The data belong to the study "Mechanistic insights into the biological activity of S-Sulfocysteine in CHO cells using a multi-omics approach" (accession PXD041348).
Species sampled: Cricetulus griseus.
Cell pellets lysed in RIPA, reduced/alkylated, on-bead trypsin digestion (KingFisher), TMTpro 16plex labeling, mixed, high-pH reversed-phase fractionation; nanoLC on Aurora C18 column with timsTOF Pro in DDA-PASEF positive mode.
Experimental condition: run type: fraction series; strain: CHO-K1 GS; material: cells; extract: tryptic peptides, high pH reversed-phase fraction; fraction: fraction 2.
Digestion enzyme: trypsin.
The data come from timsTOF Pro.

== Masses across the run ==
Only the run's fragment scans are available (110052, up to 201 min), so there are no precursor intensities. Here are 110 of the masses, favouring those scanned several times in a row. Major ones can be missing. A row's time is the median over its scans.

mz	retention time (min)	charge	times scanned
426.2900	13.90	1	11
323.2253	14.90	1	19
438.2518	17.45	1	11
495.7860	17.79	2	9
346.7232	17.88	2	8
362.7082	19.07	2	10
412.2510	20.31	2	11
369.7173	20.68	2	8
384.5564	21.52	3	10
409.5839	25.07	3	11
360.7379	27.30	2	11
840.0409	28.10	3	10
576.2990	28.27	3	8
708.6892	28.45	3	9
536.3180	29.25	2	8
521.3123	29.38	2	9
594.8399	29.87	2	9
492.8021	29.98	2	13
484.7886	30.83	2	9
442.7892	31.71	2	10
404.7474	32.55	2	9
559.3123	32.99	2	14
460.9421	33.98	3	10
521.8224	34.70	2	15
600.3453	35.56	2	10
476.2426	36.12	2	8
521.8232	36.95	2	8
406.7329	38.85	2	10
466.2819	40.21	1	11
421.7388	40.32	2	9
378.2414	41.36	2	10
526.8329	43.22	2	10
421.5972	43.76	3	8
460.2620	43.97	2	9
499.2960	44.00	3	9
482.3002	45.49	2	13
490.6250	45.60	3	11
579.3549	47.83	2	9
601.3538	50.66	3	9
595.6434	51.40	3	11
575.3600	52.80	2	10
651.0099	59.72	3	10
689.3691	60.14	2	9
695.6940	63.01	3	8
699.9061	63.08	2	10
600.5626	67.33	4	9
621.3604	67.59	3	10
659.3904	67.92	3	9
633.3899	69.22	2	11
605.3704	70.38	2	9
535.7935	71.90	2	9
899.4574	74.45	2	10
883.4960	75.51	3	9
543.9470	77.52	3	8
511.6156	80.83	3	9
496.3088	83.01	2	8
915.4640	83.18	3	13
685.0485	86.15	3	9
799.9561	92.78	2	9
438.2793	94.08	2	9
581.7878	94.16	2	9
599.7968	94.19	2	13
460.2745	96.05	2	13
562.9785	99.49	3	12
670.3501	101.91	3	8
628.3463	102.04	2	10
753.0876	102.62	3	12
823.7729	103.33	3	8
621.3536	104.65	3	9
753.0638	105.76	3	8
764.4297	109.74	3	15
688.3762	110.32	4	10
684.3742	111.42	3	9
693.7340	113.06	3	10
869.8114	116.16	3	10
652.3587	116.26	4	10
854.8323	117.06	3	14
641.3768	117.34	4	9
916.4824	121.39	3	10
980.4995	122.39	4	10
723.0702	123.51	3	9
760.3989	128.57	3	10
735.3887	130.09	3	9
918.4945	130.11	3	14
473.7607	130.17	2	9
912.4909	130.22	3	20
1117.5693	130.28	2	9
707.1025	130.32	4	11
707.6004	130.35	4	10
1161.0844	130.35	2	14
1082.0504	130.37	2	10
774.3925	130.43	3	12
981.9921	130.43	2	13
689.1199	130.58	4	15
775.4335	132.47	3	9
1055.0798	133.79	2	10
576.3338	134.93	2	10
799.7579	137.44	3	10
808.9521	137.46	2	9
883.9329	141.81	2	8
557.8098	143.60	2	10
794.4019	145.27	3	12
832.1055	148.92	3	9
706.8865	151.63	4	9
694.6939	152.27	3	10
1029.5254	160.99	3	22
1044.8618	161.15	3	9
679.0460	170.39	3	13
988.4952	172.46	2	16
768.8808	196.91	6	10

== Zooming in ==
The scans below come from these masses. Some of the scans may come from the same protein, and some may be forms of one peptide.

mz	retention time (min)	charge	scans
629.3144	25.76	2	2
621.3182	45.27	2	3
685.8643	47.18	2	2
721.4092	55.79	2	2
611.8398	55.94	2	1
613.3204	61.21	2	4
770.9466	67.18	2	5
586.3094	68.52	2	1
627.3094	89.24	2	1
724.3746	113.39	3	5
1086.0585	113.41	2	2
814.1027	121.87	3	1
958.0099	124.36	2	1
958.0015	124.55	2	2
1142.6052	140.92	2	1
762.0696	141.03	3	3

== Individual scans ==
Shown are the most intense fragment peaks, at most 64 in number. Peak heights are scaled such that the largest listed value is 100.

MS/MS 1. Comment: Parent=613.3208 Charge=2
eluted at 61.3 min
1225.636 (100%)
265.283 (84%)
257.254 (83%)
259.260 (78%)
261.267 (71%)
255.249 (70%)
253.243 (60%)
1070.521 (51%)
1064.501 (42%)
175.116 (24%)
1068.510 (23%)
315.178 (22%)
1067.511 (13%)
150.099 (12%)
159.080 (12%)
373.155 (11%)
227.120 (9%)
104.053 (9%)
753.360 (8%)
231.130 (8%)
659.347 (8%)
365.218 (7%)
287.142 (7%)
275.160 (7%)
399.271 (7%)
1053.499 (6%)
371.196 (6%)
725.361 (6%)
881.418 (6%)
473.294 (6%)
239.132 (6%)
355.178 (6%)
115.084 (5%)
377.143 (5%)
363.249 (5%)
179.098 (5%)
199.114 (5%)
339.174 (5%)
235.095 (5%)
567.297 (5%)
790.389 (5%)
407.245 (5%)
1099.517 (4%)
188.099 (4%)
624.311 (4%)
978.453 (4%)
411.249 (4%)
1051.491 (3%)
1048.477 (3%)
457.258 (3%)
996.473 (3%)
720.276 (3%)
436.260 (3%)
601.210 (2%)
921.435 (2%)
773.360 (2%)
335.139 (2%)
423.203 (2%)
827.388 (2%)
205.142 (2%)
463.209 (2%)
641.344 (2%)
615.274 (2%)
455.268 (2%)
Assigned peaks: 175.12 y1, 659.35 y6, 790.39 y7, 436.26 b1, 567.30 b2, 624.31 b3, 753.36 b4, 881.42 b5, 641.34 y6-H2O, 773.36 y7-NH3, 725.36 a4, 1225.64 p, 104.05 imm M
Possible sequences:
#1 [TMTpro]-MMGEQVAR	90%

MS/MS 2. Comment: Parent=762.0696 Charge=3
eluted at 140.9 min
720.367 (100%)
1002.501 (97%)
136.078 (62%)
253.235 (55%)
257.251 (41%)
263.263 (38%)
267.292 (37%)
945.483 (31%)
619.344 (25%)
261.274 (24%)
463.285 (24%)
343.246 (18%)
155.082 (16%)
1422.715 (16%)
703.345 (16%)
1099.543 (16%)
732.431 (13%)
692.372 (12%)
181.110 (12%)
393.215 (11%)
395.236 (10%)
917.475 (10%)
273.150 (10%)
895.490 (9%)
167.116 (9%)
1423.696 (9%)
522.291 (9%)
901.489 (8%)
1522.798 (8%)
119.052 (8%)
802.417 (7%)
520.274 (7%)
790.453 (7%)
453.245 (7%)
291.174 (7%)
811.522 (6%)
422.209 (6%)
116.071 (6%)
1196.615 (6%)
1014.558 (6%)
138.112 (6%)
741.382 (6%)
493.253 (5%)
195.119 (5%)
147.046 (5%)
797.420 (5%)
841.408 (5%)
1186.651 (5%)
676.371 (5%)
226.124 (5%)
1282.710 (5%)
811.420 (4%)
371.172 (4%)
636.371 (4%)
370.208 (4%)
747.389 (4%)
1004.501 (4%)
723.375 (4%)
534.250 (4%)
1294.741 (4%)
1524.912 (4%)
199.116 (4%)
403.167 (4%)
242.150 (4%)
Assigned peaks: 1282.71 y11, 463.29 b2, 720.37 b4, 945.48 b6, 1002.50 b7, 1099.54 b8, 1196.62 b9, 1422.72 b11, 242.15 y2-H2O, 370.21 y3-H2O, 534.25 y4-NH3, 692.37 a4, 522.29 internal PPEVV, 619.34 internal PPPEVV, 136.08 imm Y
Possible sequences:
#1 [TMTpro]-TGPC[Carbamidomethyl]PQGPPPEVVIYQQL	90%

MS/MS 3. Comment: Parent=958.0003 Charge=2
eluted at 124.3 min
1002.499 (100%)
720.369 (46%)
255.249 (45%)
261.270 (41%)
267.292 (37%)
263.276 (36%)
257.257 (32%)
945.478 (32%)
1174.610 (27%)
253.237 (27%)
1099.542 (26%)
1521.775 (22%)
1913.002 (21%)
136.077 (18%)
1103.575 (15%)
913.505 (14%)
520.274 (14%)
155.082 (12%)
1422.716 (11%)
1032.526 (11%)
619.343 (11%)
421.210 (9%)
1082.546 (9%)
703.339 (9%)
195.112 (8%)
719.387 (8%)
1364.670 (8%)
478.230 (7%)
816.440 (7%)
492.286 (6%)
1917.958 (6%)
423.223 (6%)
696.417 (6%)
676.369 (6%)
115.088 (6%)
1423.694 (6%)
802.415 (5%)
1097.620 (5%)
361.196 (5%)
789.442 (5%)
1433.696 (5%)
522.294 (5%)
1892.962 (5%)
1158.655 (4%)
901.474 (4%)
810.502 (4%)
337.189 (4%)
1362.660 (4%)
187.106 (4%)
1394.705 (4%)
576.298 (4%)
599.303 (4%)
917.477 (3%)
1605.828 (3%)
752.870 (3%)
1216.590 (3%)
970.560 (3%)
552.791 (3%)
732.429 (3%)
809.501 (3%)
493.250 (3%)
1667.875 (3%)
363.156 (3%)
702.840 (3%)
Relative to scan 2, this peptide measures about 369.20 Da lighter. Shared peaks include that scan's b4, b6, b7, b8 and b11. Moved by the same mass: scan 2's y11 to 913.51 (y8 here).
Assigned peaks: 719.39 y6, 816.44 y7, 913.51 y8, 720.37 b4, 945.48 b6, 1002.50 b7, 1099.54 b8, 1422.72 b11, 1521.78 b12, 1082.55 b8-NH3, 917.48 a6, 1394.71 a11, 421.21 internal PPPE, 423.22 internal PPEV, 520.27 internal PPPEV, 522.29 internal PPEVV, 619.34 internal PPPEVV, 136.08 imm Y
Possible sequences:
#1 [TMTpro]-TGPC[Carbamidomethyl]PQGPPPEVVIY	99%

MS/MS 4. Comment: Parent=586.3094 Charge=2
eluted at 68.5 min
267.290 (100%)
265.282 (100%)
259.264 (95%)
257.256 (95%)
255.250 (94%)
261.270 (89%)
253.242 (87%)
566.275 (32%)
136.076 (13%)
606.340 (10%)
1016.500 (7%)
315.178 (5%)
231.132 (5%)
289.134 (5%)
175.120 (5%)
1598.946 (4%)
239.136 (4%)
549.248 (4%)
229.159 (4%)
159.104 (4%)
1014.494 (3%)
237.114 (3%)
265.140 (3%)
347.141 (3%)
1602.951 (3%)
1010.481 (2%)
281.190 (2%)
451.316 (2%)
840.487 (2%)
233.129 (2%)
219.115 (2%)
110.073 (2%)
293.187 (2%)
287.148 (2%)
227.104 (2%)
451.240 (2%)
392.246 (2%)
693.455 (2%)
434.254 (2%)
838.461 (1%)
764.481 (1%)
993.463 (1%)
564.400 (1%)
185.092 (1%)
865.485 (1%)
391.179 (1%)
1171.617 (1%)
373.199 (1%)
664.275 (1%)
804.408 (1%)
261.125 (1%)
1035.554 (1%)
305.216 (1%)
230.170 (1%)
Assigned peaks: 175.12 y1, 566.28 y4, 392.25 b1, 606.34 b3, 289.13 y2-NH3, 549.25 y4-NH3, 664.28 y5-NH3, 1171.62 p, 136.08 imm Y, 305.22 intact tag
Possible sequences:
#1 [TMTpro]-SVDPYMR	25%

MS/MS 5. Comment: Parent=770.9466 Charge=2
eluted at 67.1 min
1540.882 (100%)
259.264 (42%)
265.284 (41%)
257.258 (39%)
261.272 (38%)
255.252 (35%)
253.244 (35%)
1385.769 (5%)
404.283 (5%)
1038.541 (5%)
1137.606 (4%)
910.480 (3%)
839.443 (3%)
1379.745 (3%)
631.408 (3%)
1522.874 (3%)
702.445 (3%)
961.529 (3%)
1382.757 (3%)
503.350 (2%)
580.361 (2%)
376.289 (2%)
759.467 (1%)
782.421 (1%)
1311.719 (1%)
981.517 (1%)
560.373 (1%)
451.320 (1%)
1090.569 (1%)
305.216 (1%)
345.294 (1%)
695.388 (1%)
Assigned peaks: 451.32 y1, 580.36 y2, 695.39 y3, 782.42 y4, 839.44 y5, 910.48 y6, 981.52 y7, 1038.54 y8, 1137.61 y9, 404.28 b1, 503.35 b2, 560.37 b3, 631.41 b4, 702.45 b5, 759.47 b6, 961.53 b8, 1090.57 b9, 376.29 a1, 1540.88 p, 305.22 intact tag
Possible sequences:
#1 [TMTpro]-VVGAAGSDEK[TMTpro]	90%

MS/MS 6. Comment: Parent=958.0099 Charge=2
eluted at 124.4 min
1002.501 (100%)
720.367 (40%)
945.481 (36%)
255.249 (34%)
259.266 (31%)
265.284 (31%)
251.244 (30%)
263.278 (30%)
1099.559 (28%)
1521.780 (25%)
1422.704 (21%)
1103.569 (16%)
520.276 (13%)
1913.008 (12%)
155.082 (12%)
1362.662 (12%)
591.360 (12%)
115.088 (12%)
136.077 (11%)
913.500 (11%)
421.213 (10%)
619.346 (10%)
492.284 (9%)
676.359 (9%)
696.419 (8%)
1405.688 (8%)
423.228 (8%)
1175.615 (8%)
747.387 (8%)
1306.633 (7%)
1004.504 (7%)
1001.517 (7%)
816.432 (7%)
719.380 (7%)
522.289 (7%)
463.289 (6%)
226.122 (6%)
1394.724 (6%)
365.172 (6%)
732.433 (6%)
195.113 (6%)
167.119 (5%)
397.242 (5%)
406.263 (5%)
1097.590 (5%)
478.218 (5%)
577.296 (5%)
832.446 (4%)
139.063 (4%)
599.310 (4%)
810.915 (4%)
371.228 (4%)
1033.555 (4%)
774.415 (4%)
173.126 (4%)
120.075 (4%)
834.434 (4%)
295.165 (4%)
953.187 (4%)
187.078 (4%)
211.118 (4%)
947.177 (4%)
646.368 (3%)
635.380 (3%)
The same precursor as scan 3 and at about the same time. The peaks in common include scan 3's b4, b6, b7, b8, b11, b12 and y8.
Assigned peaks: 295.17 y2, 913.50 y8, 406.26 b1, 463.29 b2, 720.37 b4, 945.48 b6, 1002.50 b7, 1099.56 b8, 1422.70 b11, 1521.78 b12, 1405.69 b11-NH3, 423.23 internal PPEV, 520.28 internal PPPEV, 619.35 internal PPPEVV, 635.38 internal PPEVVI, 136.08 imm Y
Possible sequences:
#1 [TMTpro]-TGPC[Carbamidomethyl]PQGPPPEVVIY	90%

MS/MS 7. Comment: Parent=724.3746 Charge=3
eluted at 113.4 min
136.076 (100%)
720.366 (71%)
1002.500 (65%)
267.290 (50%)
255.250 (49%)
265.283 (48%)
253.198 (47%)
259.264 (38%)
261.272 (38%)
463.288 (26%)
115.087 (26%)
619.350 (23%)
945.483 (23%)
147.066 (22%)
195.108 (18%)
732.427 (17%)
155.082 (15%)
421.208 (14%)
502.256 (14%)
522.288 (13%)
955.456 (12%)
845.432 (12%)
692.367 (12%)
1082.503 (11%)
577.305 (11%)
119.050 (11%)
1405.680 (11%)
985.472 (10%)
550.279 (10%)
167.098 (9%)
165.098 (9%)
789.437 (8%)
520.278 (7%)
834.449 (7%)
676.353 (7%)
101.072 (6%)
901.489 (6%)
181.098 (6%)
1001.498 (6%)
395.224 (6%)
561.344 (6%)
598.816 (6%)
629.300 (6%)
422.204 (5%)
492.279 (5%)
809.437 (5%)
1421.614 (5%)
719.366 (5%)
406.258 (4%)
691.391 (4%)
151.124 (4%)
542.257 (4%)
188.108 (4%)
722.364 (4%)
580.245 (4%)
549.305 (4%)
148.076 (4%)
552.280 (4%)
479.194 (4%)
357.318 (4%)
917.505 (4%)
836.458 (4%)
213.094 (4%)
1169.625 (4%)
Against scan 2, the neutral mass is about 113.09 Da lighter. The peaks in common include scan 2's b2, b4, b6 and b7. Moved by the same mass: scan 2's y11 to 1169.63 (y10 here).
Assigned peaks: 1169.63 y10, 406.26 b1, 463.29 b2, 720.37 b4, 945.48 b6, 1002.50 b7, 985.47 b7-NH3, 1405.68 b11-NH3, 421.21 internal PPPE, 520.28 internal PPPEV, 619.35 internal PPPEVV, 101.07 imm Q, 136.08 imm Y
Possible sequences:
#1 [TMTpro]-TGPC[Carbamidomethyl]PQGPPPEVVIYQQ	60%

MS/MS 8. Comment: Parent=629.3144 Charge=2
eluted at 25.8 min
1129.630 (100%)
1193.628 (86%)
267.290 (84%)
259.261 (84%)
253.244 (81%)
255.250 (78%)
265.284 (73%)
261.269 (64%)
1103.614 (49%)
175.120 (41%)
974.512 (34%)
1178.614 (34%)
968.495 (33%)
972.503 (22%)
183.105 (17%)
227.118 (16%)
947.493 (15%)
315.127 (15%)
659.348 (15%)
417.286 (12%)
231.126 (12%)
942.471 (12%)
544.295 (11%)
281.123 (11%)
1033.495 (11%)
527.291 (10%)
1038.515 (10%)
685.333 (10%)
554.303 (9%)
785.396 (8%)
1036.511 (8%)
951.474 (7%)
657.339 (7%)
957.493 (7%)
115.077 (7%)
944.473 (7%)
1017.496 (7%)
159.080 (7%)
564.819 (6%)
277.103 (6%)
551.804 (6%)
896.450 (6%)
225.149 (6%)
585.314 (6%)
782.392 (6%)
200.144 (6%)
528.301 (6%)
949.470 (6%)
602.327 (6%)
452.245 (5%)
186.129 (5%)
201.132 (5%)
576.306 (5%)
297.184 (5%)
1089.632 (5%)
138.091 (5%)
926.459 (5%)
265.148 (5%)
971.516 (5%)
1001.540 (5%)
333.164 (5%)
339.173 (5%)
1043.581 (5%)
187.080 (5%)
Assigned peaks: 175.12 y1, 602.33 y5, 659.35 y6, 452.25 b1
Possible sequences:
#1 [TMTpro]-M[Oxidation]M[Oxidation]GEQVAR	90%

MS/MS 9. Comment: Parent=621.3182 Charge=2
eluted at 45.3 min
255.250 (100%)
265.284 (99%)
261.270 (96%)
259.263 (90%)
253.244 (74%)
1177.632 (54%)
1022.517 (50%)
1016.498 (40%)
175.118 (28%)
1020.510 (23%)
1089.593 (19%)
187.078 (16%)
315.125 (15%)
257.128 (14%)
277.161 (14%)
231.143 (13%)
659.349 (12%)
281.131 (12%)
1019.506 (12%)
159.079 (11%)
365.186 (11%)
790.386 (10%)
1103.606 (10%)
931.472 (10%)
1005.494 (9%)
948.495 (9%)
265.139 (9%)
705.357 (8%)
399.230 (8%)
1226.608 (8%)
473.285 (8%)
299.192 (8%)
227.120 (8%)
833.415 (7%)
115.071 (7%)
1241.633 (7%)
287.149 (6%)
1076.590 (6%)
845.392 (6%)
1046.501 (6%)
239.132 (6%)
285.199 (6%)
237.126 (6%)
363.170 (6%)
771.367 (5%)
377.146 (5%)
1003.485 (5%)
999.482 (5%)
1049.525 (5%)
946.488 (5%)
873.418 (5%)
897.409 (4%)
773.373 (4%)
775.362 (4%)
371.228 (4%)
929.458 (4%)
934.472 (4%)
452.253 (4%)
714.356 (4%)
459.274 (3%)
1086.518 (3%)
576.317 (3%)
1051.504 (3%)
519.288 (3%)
Compared with scan 8, this peptide measures about 15.99 Da lighter. Shared peaks include that scan's b1, y1 and y6.
Assigned peaks: 175.12 y1, 473.29 y4, 659.35 y6, 790.39 y7, 452.25 b1, 897.41 b5, 773.37 y7-NH3, 576.32 b3-CH4SO, 705.36 b4-CH4SO, 833.42 b5-CH4SO, 1049.53 b7-H2O, 1241.63 p
Possible sequences:
#1 [TMTpro]-M[Oxidation]MGEQVAR	90%

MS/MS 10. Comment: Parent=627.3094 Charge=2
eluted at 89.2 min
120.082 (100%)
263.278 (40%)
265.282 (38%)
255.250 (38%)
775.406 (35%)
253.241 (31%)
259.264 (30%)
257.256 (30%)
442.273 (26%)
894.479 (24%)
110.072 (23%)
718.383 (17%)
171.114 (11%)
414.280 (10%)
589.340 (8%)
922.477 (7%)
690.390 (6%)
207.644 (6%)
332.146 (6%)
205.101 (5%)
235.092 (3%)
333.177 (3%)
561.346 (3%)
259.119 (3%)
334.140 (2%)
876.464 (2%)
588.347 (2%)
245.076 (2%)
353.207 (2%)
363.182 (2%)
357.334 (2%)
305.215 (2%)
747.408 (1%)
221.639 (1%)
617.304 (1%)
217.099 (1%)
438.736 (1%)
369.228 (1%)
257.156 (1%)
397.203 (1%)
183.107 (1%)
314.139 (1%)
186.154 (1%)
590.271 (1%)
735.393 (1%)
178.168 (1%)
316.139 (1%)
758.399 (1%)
Assigned peaks: 235.09 y2, 332.15 y3, 442.27 b1, 589.34 b2, 718.38 b3, 775.41 b4, 922.48 b5, 414.28 a1, 561.35 a2, 690.39 a3, 747.41 a4, 894.48 a5, 334.14 internal FEG, 110.07 imm H, 120.08 imm F, 305.22 intact tag
Possible sequences:
#1 [TMTpro]-HFEGFPTD	98%

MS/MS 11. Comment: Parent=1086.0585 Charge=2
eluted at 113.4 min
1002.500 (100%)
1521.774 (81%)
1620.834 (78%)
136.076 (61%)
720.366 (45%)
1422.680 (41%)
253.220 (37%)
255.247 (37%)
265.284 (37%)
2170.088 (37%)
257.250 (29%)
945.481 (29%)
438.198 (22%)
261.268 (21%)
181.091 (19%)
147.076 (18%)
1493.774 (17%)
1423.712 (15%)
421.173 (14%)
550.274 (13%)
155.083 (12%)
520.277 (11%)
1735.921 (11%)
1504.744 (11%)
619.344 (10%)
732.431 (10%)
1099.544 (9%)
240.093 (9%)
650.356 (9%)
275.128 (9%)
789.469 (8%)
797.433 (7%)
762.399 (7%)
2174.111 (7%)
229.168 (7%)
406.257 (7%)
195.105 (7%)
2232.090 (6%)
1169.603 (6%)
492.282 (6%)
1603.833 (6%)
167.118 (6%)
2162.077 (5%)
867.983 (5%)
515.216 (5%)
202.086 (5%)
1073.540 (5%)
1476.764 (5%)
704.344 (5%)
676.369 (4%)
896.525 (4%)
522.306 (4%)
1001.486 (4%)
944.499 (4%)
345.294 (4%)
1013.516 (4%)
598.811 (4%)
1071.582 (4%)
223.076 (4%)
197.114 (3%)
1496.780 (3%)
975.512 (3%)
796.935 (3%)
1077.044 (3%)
Relative to scan 2, the neutral mass is about 113.08 Da lighter. The peaks in common include scan 2's b4, b6, b7 and b8. Shifted by that mass: scan 2's y11 to 1169.60 (y10 here).
Assigned peaks: 147.08 y1, 438.20 y3, 650.36 y5, 975.51 y8, 1169.60 y10, 406.26 b1, 720.37 b4, 945.48 b6, 1002.50 b7, 1099.54 b8, 1422.68 b11, 1521.77 b12, 1620.83 b13, 421.17 y3-NH3, 1504.74 b12-NH3, 1603.83 b13-NH3, 1493.77 a12, 1077.04 p-H2O 2+, 155.08 internal GP, 520.28 internal PPPEV, 619.34 internal PPPEVV, 136.08 imm Y
Possible sequences:
#1 [TMTpro]-TGPC[Carbamidomethyl]PQGPPPEVVIYQQ	99%

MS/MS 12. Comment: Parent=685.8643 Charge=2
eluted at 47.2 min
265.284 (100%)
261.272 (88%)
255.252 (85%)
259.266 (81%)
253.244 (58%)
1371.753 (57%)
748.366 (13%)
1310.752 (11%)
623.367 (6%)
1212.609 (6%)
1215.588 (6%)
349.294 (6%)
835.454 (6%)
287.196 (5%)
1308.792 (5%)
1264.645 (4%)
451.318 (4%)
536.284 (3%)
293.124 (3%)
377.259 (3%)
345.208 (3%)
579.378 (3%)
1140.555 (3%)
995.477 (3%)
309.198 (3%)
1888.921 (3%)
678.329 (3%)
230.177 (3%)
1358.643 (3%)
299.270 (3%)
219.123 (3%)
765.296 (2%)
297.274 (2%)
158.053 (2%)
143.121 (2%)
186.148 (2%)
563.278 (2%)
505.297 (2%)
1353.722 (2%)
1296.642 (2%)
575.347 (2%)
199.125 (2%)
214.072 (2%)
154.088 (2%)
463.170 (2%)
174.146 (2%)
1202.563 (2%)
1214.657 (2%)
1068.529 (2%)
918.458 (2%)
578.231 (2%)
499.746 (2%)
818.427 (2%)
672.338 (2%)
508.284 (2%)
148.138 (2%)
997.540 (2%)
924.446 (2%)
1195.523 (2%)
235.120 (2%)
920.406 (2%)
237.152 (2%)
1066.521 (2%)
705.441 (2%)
Assigned peaks: 451.32 y1, 623.37 y3, 835.45 y5, 995.48 y6, 536.28 b2, 748.37 b4, 920.41 b6, 818.43 y5-NH3, 508.28 a2
Possible sequences:
#1 [TMTpro]-AC[Carbamidomethyl]PDGDK[TMTpro]	90%

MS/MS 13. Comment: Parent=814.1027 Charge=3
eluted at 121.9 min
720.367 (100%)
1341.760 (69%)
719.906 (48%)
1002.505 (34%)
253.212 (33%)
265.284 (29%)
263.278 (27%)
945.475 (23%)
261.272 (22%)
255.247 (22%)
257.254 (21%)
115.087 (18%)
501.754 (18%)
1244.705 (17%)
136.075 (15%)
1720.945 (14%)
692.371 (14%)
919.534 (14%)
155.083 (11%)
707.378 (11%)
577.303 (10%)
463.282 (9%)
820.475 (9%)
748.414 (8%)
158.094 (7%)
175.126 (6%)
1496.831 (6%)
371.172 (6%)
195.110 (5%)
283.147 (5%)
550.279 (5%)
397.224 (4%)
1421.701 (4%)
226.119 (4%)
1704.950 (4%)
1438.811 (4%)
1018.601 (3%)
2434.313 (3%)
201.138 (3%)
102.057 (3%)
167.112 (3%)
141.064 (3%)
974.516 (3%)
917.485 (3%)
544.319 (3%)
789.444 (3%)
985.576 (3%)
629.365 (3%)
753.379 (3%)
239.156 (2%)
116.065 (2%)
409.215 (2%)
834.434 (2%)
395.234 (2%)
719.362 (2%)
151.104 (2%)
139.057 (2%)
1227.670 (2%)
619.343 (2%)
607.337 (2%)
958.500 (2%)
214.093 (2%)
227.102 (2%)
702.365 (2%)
Against scan 2, this peptide measures about 156.10 Da heavier. Recurring here: that scan's b2, b4, b6 and b7. Shifted by that mass: scan 2's y11 to 1438.81 (y12 here).
Assigned peaks: 544.32 y4, 707.38 y5, 820.48 y6, 919.53 y7, 1018.60 y8, 1244.71 y10, 1341.76 y11, 1438.81 y12, 719.91 y12 2+, 748.41 y13 2+, 1720.95 y15, 463.28 b2, 720.37 b4, 945.48 b6, 1002.51 b7, 158.09 y1-NH3, 1227.67 y10-NH3, 702.37 b4-H2O, 692.37 a4, 917.49 a6, 155.08 internal GP, 226.12 internal PQ, 227.10 internal PE, 619.34 internal PPPEVV, 136.08 imm Y
Possible sequences:
#1 [TMTpro]-TGPC[Carbamidomethyl]PQGPPPEVVIYQQLR	99%

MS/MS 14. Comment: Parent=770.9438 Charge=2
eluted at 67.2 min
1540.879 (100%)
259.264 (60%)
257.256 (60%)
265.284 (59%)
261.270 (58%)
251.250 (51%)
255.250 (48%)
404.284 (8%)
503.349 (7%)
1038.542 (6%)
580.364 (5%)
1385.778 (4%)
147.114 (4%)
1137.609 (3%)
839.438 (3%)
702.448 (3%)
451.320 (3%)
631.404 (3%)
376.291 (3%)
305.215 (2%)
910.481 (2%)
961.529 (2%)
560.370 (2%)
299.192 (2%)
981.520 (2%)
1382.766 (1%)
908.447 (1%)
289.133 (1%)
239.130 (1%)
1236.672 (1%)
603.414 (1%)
Same precursor as scan 5 and at about the same time. The peaks in common include scan 5's b8, y1, y2, y5, y6, y7, y8 and y9.
Assigned peaks: 451.32 y1, 580.36 y2, 839.44 y5, 910.48 y6, 981.52 y7, 1038.54 y8, 1137.61 y9, 404.28 b1, 503.35 b2, 560.37 b3, 702.45 b5, 961.53 b8, 376.29 a1, 1540.88 p, 305.22 intact tag
Possible sequences:
#1 [TMTpro]-VVGAAGSDEK[TMTpro]	90%

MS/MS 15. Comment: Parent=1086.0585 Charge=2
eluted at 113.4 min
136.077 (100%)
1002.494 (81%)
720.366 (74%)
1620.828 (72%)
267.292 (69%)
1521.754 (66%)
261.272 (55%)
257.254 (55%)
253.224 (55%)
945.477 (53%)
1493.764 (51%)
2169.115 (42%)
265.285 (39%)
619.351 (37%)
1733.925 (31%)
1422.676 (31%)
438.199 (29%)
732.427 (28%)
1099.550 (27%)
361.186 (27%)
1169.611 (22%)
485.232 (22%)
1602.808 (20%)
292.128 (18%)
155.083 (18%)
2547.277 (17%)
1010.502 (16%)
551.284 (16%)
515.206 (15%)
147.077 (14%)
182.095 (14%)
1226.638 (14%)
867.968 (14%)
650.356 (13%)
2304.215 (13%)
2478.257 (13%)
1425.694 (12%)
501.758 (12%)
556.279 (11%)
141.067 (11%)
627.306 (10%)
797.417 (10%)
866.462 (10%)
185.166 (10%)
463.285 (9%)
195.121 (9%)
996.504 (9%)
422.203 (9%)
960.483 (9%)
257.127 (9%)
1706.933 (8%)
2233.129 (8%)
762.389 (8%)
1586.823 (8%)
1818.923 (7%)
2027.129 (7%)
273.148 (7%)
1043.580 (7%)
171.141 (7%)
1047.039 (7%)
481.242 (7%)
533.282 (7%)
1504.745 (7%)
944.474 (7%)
The same precursor as scan 11 and at about the same time. Shared peaks include that scan's b8, b11, b12, b13, y1, y3, y5 and y10.
Assigned peaks: 147.08 y1, 438.20 y3, 551.28 y4, 650.36 y5, 1169.61 y10, 1226.64 y11, 463.29 b2, 720.37 b4, 945.48 b6, 1002.49 b7, 1099.55 b8, 1422.68 b11, 1521.75 b12, 1620.83 b13, 1733.93 b14, 1504.75 b12-NH3, 1602.81 b13-H2O, 1493.76 a12, 155.08 internal GP, 292.13 internal YQ, 136.08 imm Y
Possible sequences:
#1 [TMTpro]-TGPC[Carbamidomethyl]PQGPPPEVVIYQQ	99%

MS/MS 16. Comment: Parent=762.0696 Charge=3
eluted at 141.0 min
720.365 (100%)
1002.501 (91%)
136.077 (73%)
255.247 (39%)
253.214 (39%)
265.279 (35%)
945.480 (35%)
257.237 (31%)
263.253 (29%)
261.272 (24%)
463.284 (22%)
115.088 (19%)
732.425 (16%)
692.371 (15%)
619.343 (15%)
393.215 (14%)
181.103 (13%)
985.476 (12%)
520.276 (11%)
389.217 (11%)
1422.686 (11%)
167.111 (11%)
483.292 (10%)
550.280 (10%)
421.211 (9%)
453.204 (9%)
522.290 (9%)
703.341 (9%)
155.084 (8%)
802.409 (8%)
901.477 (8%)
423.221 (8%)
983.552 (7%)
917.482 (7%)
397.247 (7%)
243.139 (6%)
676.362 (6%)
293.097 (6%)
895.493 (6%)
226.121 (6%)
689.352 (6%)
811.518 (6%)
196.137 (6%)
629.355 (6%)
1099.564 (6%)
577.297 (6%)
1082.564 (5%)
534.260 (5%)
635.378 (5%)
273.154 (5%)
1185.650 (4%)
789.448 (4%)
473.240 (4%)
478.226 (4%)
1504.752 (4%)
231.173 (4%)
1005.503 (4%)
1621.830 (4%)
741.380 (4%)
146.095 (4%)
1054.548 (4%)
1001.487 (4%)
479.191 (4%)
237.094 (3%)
Same precursor as scan 2 and at about the same time. Shared peaks include scan 2's b2, b4, b6, b7, b8 and b11.
Assigned peaks: 1185.65 y10, 463.28 b2, 720.37 b4, 945.48 b6, 1002.50 b7, 1099.56 b8, 1422.69 b11, 534.26 y4-NH3, 985.48 b7-NH3, 1504.75 b12-NH3, 692.37 a4, 917.48 a6, 421.21 internal PPPE, 423.22 internal PPEV, 520.28 internal PPPEV, 522.29 internal PPEVV, 619.34 internal PPPEVV, 635.38 internal PPEVVI, 136.08 imm Y
Possible sequences:
#1 [TMTpro]-TGPC[Carbamidomethyl]PQGPPPEVVIYQQL	90%

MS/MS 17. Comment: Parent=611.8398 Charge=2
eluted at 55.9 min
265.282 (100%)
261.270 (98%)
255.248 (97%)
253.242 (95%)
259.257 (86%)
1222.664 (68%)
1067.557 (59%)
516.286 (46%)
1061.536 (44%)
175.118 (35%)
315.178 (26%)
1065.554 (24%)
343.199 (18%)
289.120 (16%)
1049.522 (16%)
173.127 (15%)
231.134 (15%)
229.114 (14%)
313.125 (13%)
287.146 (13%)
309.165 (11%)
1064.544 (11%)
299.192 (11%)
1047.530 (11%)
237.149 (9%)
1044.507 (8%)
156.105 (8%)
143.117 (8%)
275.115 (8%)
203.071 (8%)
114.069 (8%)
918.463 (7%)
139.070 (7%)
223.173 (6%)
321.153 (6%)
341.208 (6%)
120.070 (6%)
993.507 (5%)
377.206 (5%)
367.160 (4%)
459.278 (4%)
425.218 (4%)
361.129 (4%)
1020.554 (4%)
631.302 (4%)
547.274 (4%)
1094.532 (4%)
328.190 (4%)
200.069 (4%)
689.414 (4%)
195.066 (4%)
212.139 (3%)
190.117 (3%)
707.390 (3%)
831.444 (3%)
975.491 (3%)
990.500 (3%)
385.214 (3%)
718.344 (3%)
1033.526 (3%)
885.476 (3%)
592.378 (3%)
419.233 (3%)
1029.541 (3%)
Assigned peaks: 175.12 y1, 516.29 y5, 718.34 y7, 707.39 b4, 1222.66 p
Possible sequences:
#1 [TMTpro]-SISDGNGLR	50%

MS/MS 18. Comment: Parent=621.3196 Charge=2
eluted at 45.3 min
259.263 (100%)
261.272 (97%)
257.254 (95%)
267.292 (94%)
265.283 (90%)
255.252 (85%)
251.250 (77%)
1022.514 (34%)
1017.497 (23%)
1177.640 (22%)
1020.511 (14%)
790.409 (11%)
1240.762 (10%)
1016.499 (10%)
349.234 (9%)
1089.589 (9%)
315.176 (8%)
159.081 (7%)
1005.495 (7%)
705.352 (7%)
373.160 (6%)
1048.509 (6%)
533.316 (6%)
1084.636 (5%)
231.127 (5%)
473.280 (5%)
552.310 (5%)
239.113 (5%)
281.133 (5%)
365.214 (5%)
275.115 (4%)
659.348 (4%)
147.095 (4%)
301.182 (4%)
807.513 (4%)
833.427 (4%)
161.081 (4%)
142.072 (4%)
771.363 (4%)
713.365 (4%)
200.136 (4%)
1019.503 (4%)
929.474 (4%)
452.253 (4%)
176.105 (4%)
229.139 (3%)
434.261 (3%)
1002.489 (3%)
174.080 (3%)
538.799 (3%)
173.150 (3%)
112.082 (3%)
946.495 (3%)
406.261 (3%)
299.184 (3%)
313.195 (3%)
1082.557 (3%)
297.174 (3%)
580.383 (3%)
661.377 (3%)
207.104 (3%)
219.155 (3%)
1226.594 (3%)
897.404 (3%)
Same precursor as scan 9 and at about the same time. Recurring here: scan 9's b1, b5, y4 and y6.
Assigned peaks: 473.28 y4, 659.35 y6, 452.25 b1, 897.40 b5, 705.35 b4-CH4SO
Possible sequences:
#1 [TMTpro]-M[Oxidation]MGEQVAR	90%

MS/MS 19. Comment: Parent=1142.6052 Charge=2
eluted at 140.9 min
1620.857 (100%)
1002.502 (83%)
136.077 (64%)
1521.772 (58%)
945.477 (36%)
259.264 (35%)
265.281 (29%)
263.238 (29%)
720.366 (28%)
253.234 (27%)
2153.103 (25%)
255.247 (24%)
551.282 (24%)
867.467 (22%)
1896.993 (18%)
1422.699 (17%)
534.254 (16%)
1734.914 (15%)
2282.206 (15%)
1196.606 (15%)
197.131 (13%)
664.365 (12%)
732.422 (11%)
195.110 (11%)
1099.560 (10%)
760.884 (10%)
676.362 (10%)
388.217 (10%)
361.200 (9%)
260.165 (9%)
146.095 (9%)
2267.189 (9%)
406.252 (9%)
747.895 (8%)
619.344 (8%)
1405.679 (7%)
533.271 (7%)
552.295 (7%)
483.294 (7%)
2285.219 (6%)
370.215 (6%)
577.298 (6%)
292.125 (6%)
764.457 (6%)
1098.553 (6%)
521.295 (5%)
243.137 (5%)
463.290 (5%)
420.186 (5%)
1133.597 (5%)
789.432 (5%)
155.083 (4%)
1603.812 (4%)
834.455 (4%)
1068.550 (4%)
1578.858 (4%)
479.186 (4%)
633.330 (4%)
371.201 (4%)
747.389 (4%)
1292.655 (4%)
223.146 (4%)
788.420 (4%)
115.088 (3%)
The same neutral mass as scan 2, in a different charge state and at about the same time. Recurring here: that scan's b2, b4, b6, b7, b8, b9 and b11.
Assigned peaks: 260.17 y2, 388.22 y3, 551.28 y4, 664.37 y5, 463.29 b2, 720.37 b4, 945.48 b6, 1002.50 b7, 1099.56 b8, 1196.61 b9, 1422.70 b11, 1521.77 b12, 1620.86 b13, 1896.99 b15, 2153.10 b17, 243.14 y2-NH3, 533.27 y4-H2O, 534.25 y4-NH3, 1405.68 b11-NH3, 1603.81 b13-NH3, 1133.60 p-H2O 2+, 155.08 internal GP, 420.19 internal YQQ, 619.34 internal PPPEVV, 136.08 imm Y
Possible sequences:
#1 [TMTpro]-TGPC[Carbamidomethyl]PQGPPPEVVIYQQL	99%

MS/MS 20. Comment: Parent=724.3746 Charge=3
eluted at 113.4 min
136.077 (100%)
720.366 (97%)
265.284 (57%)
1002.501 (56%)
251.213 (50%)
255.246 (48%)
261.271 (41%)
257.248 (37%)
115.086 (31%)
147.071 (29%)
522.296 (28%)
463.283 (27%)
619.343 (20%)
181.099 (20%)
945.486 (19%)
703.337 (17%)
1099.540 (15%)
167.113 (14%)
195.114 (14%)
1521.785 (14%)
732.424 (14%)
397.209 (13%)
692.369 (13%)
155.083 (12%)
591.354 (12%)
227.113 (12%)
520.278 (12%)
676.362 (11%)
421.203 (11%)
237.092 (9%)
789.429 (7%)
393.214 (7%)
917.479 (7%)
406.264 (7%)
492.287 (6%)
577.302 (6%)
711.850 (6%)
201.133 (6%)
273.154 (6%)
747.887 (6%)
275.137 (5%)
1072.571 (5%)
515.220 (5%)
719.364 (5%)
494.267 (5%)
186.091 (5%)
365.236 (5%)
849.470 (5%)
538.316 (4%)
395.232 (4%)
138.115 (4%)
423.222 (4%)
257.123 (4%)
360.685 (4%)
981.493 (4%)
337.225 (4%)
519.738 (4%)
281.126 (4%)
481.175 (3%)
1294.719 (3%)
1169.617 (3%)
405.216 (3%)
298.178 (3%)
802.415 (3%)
Same neutral mass as scan 11, at another charge and at about the same time. Shared peaks include scan 11's b1, b4, b6, b7, b8, b12 and y10.
Assigned peaks: 275.14 y2, 1072.57 y9, 1169.62 y10, 406.26 b1, 463.28 b2, 720.37 b4, 945.49 b6, 1002.50 b7, 1099.54 b8, 1521.79 b12, 257.12 y2-H2O, 692.37 a4, 405.22 internal IYQ, 423.22 internal PPEV, 520.28 internal PPPEV, 522.30 internal PPEVV, 619.34 internal PPPEVV, 136.08 imm Y
Possible sequences:
#1 [TMTpro]-TGPC[Carbamidomethyl]PQGPPPEVVIYQQ	99%

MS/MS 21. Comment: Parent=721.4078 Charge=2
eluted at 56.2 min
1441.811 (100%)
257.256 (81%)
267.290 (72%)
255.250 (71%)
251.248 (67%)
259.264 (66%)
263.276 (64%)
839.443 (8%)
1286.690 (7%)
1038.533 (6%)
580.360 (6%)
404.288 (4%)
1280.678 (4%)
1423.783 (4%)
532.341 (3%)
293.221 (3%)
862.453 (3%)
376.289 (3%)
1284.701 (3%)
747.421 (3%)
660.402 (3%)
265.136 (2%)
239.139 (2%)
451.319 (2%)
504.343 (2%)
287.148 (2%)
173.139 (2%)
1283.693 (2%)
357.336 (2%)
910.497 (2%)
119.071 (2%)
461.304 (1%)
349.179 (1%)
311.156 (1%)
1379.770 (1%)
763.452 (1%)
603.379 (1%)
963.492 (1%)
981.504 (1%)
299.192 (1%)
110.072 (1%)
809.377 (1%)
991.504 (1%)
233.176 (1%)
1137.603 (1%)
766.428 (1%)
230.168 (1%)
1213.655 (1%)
Relative to scan 14, the neutral mass is about 99.07 Da lighter. Recurring here: scan 14's b1, y1, y2, y5, y6, y7 and y8. Shifted by that mass: that scan's b3 to 461.30 (b2 here), b5 to 603.38 (b4 here), b8 to 862.45 (b7 here).
Assigned peaks: 451.32 y1, 580.36 y2, 839.44 y5, 910.50 y6, 981.50 y7, 1038.53 y8, 404.29 b1, 461.30 b2, 532.34 b3, 603.38 b4, 660.40 b5, 747.42 b6, 862.45 b7, 991.50 b8, 963.49 y7-H2O, 376.29 a1, 504.34 a3, 1441.81 p
Possible sequences:
#1 [TMTpro]-VGAAGSDEK[TMTpro]	90%

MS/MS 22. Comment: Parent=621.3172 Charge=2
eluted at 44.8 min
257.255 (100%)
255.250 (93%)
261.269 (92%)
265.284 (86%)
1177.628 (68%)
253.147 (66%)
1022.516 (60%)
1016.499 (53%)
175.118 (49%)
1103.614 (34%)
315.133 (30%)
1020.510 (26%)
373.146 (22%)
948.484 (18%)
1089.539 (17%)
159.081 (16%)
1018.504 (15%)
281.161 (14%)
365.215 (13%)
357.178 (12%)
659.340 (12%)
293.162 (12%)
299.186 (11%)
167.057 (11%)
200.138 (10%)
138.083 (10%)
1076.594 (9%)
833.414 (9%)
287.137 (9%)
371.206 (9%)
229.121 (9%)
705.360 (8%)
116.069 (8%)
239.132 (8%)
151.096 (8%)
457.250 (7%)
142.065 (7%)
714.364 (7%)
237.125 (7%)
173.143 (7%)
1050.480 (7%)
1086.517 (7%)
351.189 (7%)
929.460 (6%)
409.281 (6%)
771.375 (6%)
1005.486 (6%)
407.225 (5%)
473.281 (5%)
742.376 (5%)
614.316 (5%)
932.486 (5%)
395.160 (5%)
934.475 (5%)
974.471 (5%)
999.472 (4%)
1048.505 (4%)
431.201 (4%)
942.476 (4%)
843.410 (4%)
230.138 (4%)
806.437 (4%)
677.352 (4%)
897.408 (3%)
Same precursor as scan 9. The peaks in common include that scan's b5, y1, y4 and y6.
Assigned peaks: 175.12 y1, 473.28 y4, 659.34 y6, 897.41 b5, 705.36 b4-CH4SO, 833.41 b5-CH4SO, 932.49 b6-CH4SO, 1050.48 b7-NH3
Possible sequences:
#1 [TMTpro]-M[Oxidation]MGEQVAR	70%
#2 [TMTpro]-MM[Oxidation]GEQVAR	20%
Positional isomers that this scan does not fully resolve.

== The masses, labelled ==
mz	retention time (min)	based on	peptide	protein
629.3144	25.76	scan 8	[TMTpro]-M[Oxidation]M[Oxidation]GEQVAR	Ptgr1
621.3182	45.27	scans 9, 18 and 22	[TMTpro]-M[Oxidation]MGEQVAR	Ptgr1
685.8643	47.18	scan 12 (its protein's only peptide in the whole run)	[TMTpro]-AC[Carbamidomethyl]PDGDK[TMTpro]	Zc3h7b (rests on one peptide)
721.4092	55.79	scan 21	[TMTpro]-VGAAGSDEK[TMTpro]	Ptgr1
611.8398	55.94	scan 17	[TMTpro]-SISDGNGLR (uncertain)	Ptgr1, if the peptide is right
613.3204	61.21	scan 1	[TMTpro]-MMGEQVAR	Ptgr1
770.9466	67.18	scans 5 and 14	[TMTpro]-VVGAAGSDEK[TMTpro]	Ptgr1
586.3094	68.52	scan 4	[TMTpro]-SVDPYMR (only a guess)	Ptgr1, if the peptide is right
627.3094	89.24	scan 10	[TMTpro]-HFEGFPTD	Ptgr1
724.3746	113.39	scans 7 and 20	[TMTpro]-TGPC[Carbamidomethyl]PQGPPPEVVIYQQ	Ptgr1
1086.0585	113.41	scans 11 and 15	[TMTpro]-TGPC[Carbamidomethyl]PQGPPPEVVIYQQ	Ptgr1
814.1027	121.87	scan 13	[TMTpro]-TGPC[Carbamidomethyl]PQGPPPEVVIYQQLR	Ptgr1
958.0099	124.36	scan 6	[TMTpro]-TGPC[Carbamidomethyl]PQGPPPEVVIY	Ptgr1
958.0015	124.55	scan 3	[TMTpro]-TGPC[Carbamidomethyl]PQGPPPEVVIY	Ptgr1
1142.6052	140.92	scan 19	[TMTpro]-TGPC[Carbamidomethyl]PQGPPPEVVIYQQL	Ptgr1
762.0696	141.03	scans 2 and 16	[TMTpro]-TGPC[Carbamidomethyl]PQGPPPEVVIYQQL	Ptgr1

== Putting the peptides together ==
- Scans 1, 2, 3, 5, 6, 8, 9, 10, 11, 13, 14, 15, 16, 18, 19, 20, 21 and 22: 8 peptides of Prostaglandin reductase 1 (Ptgr1, A0A8C2LI73). These scans cover residues 12-19, 63-70, 169-178 and 248-266 of its 329 residues. Scans 4, 7 and 17 may belong here too.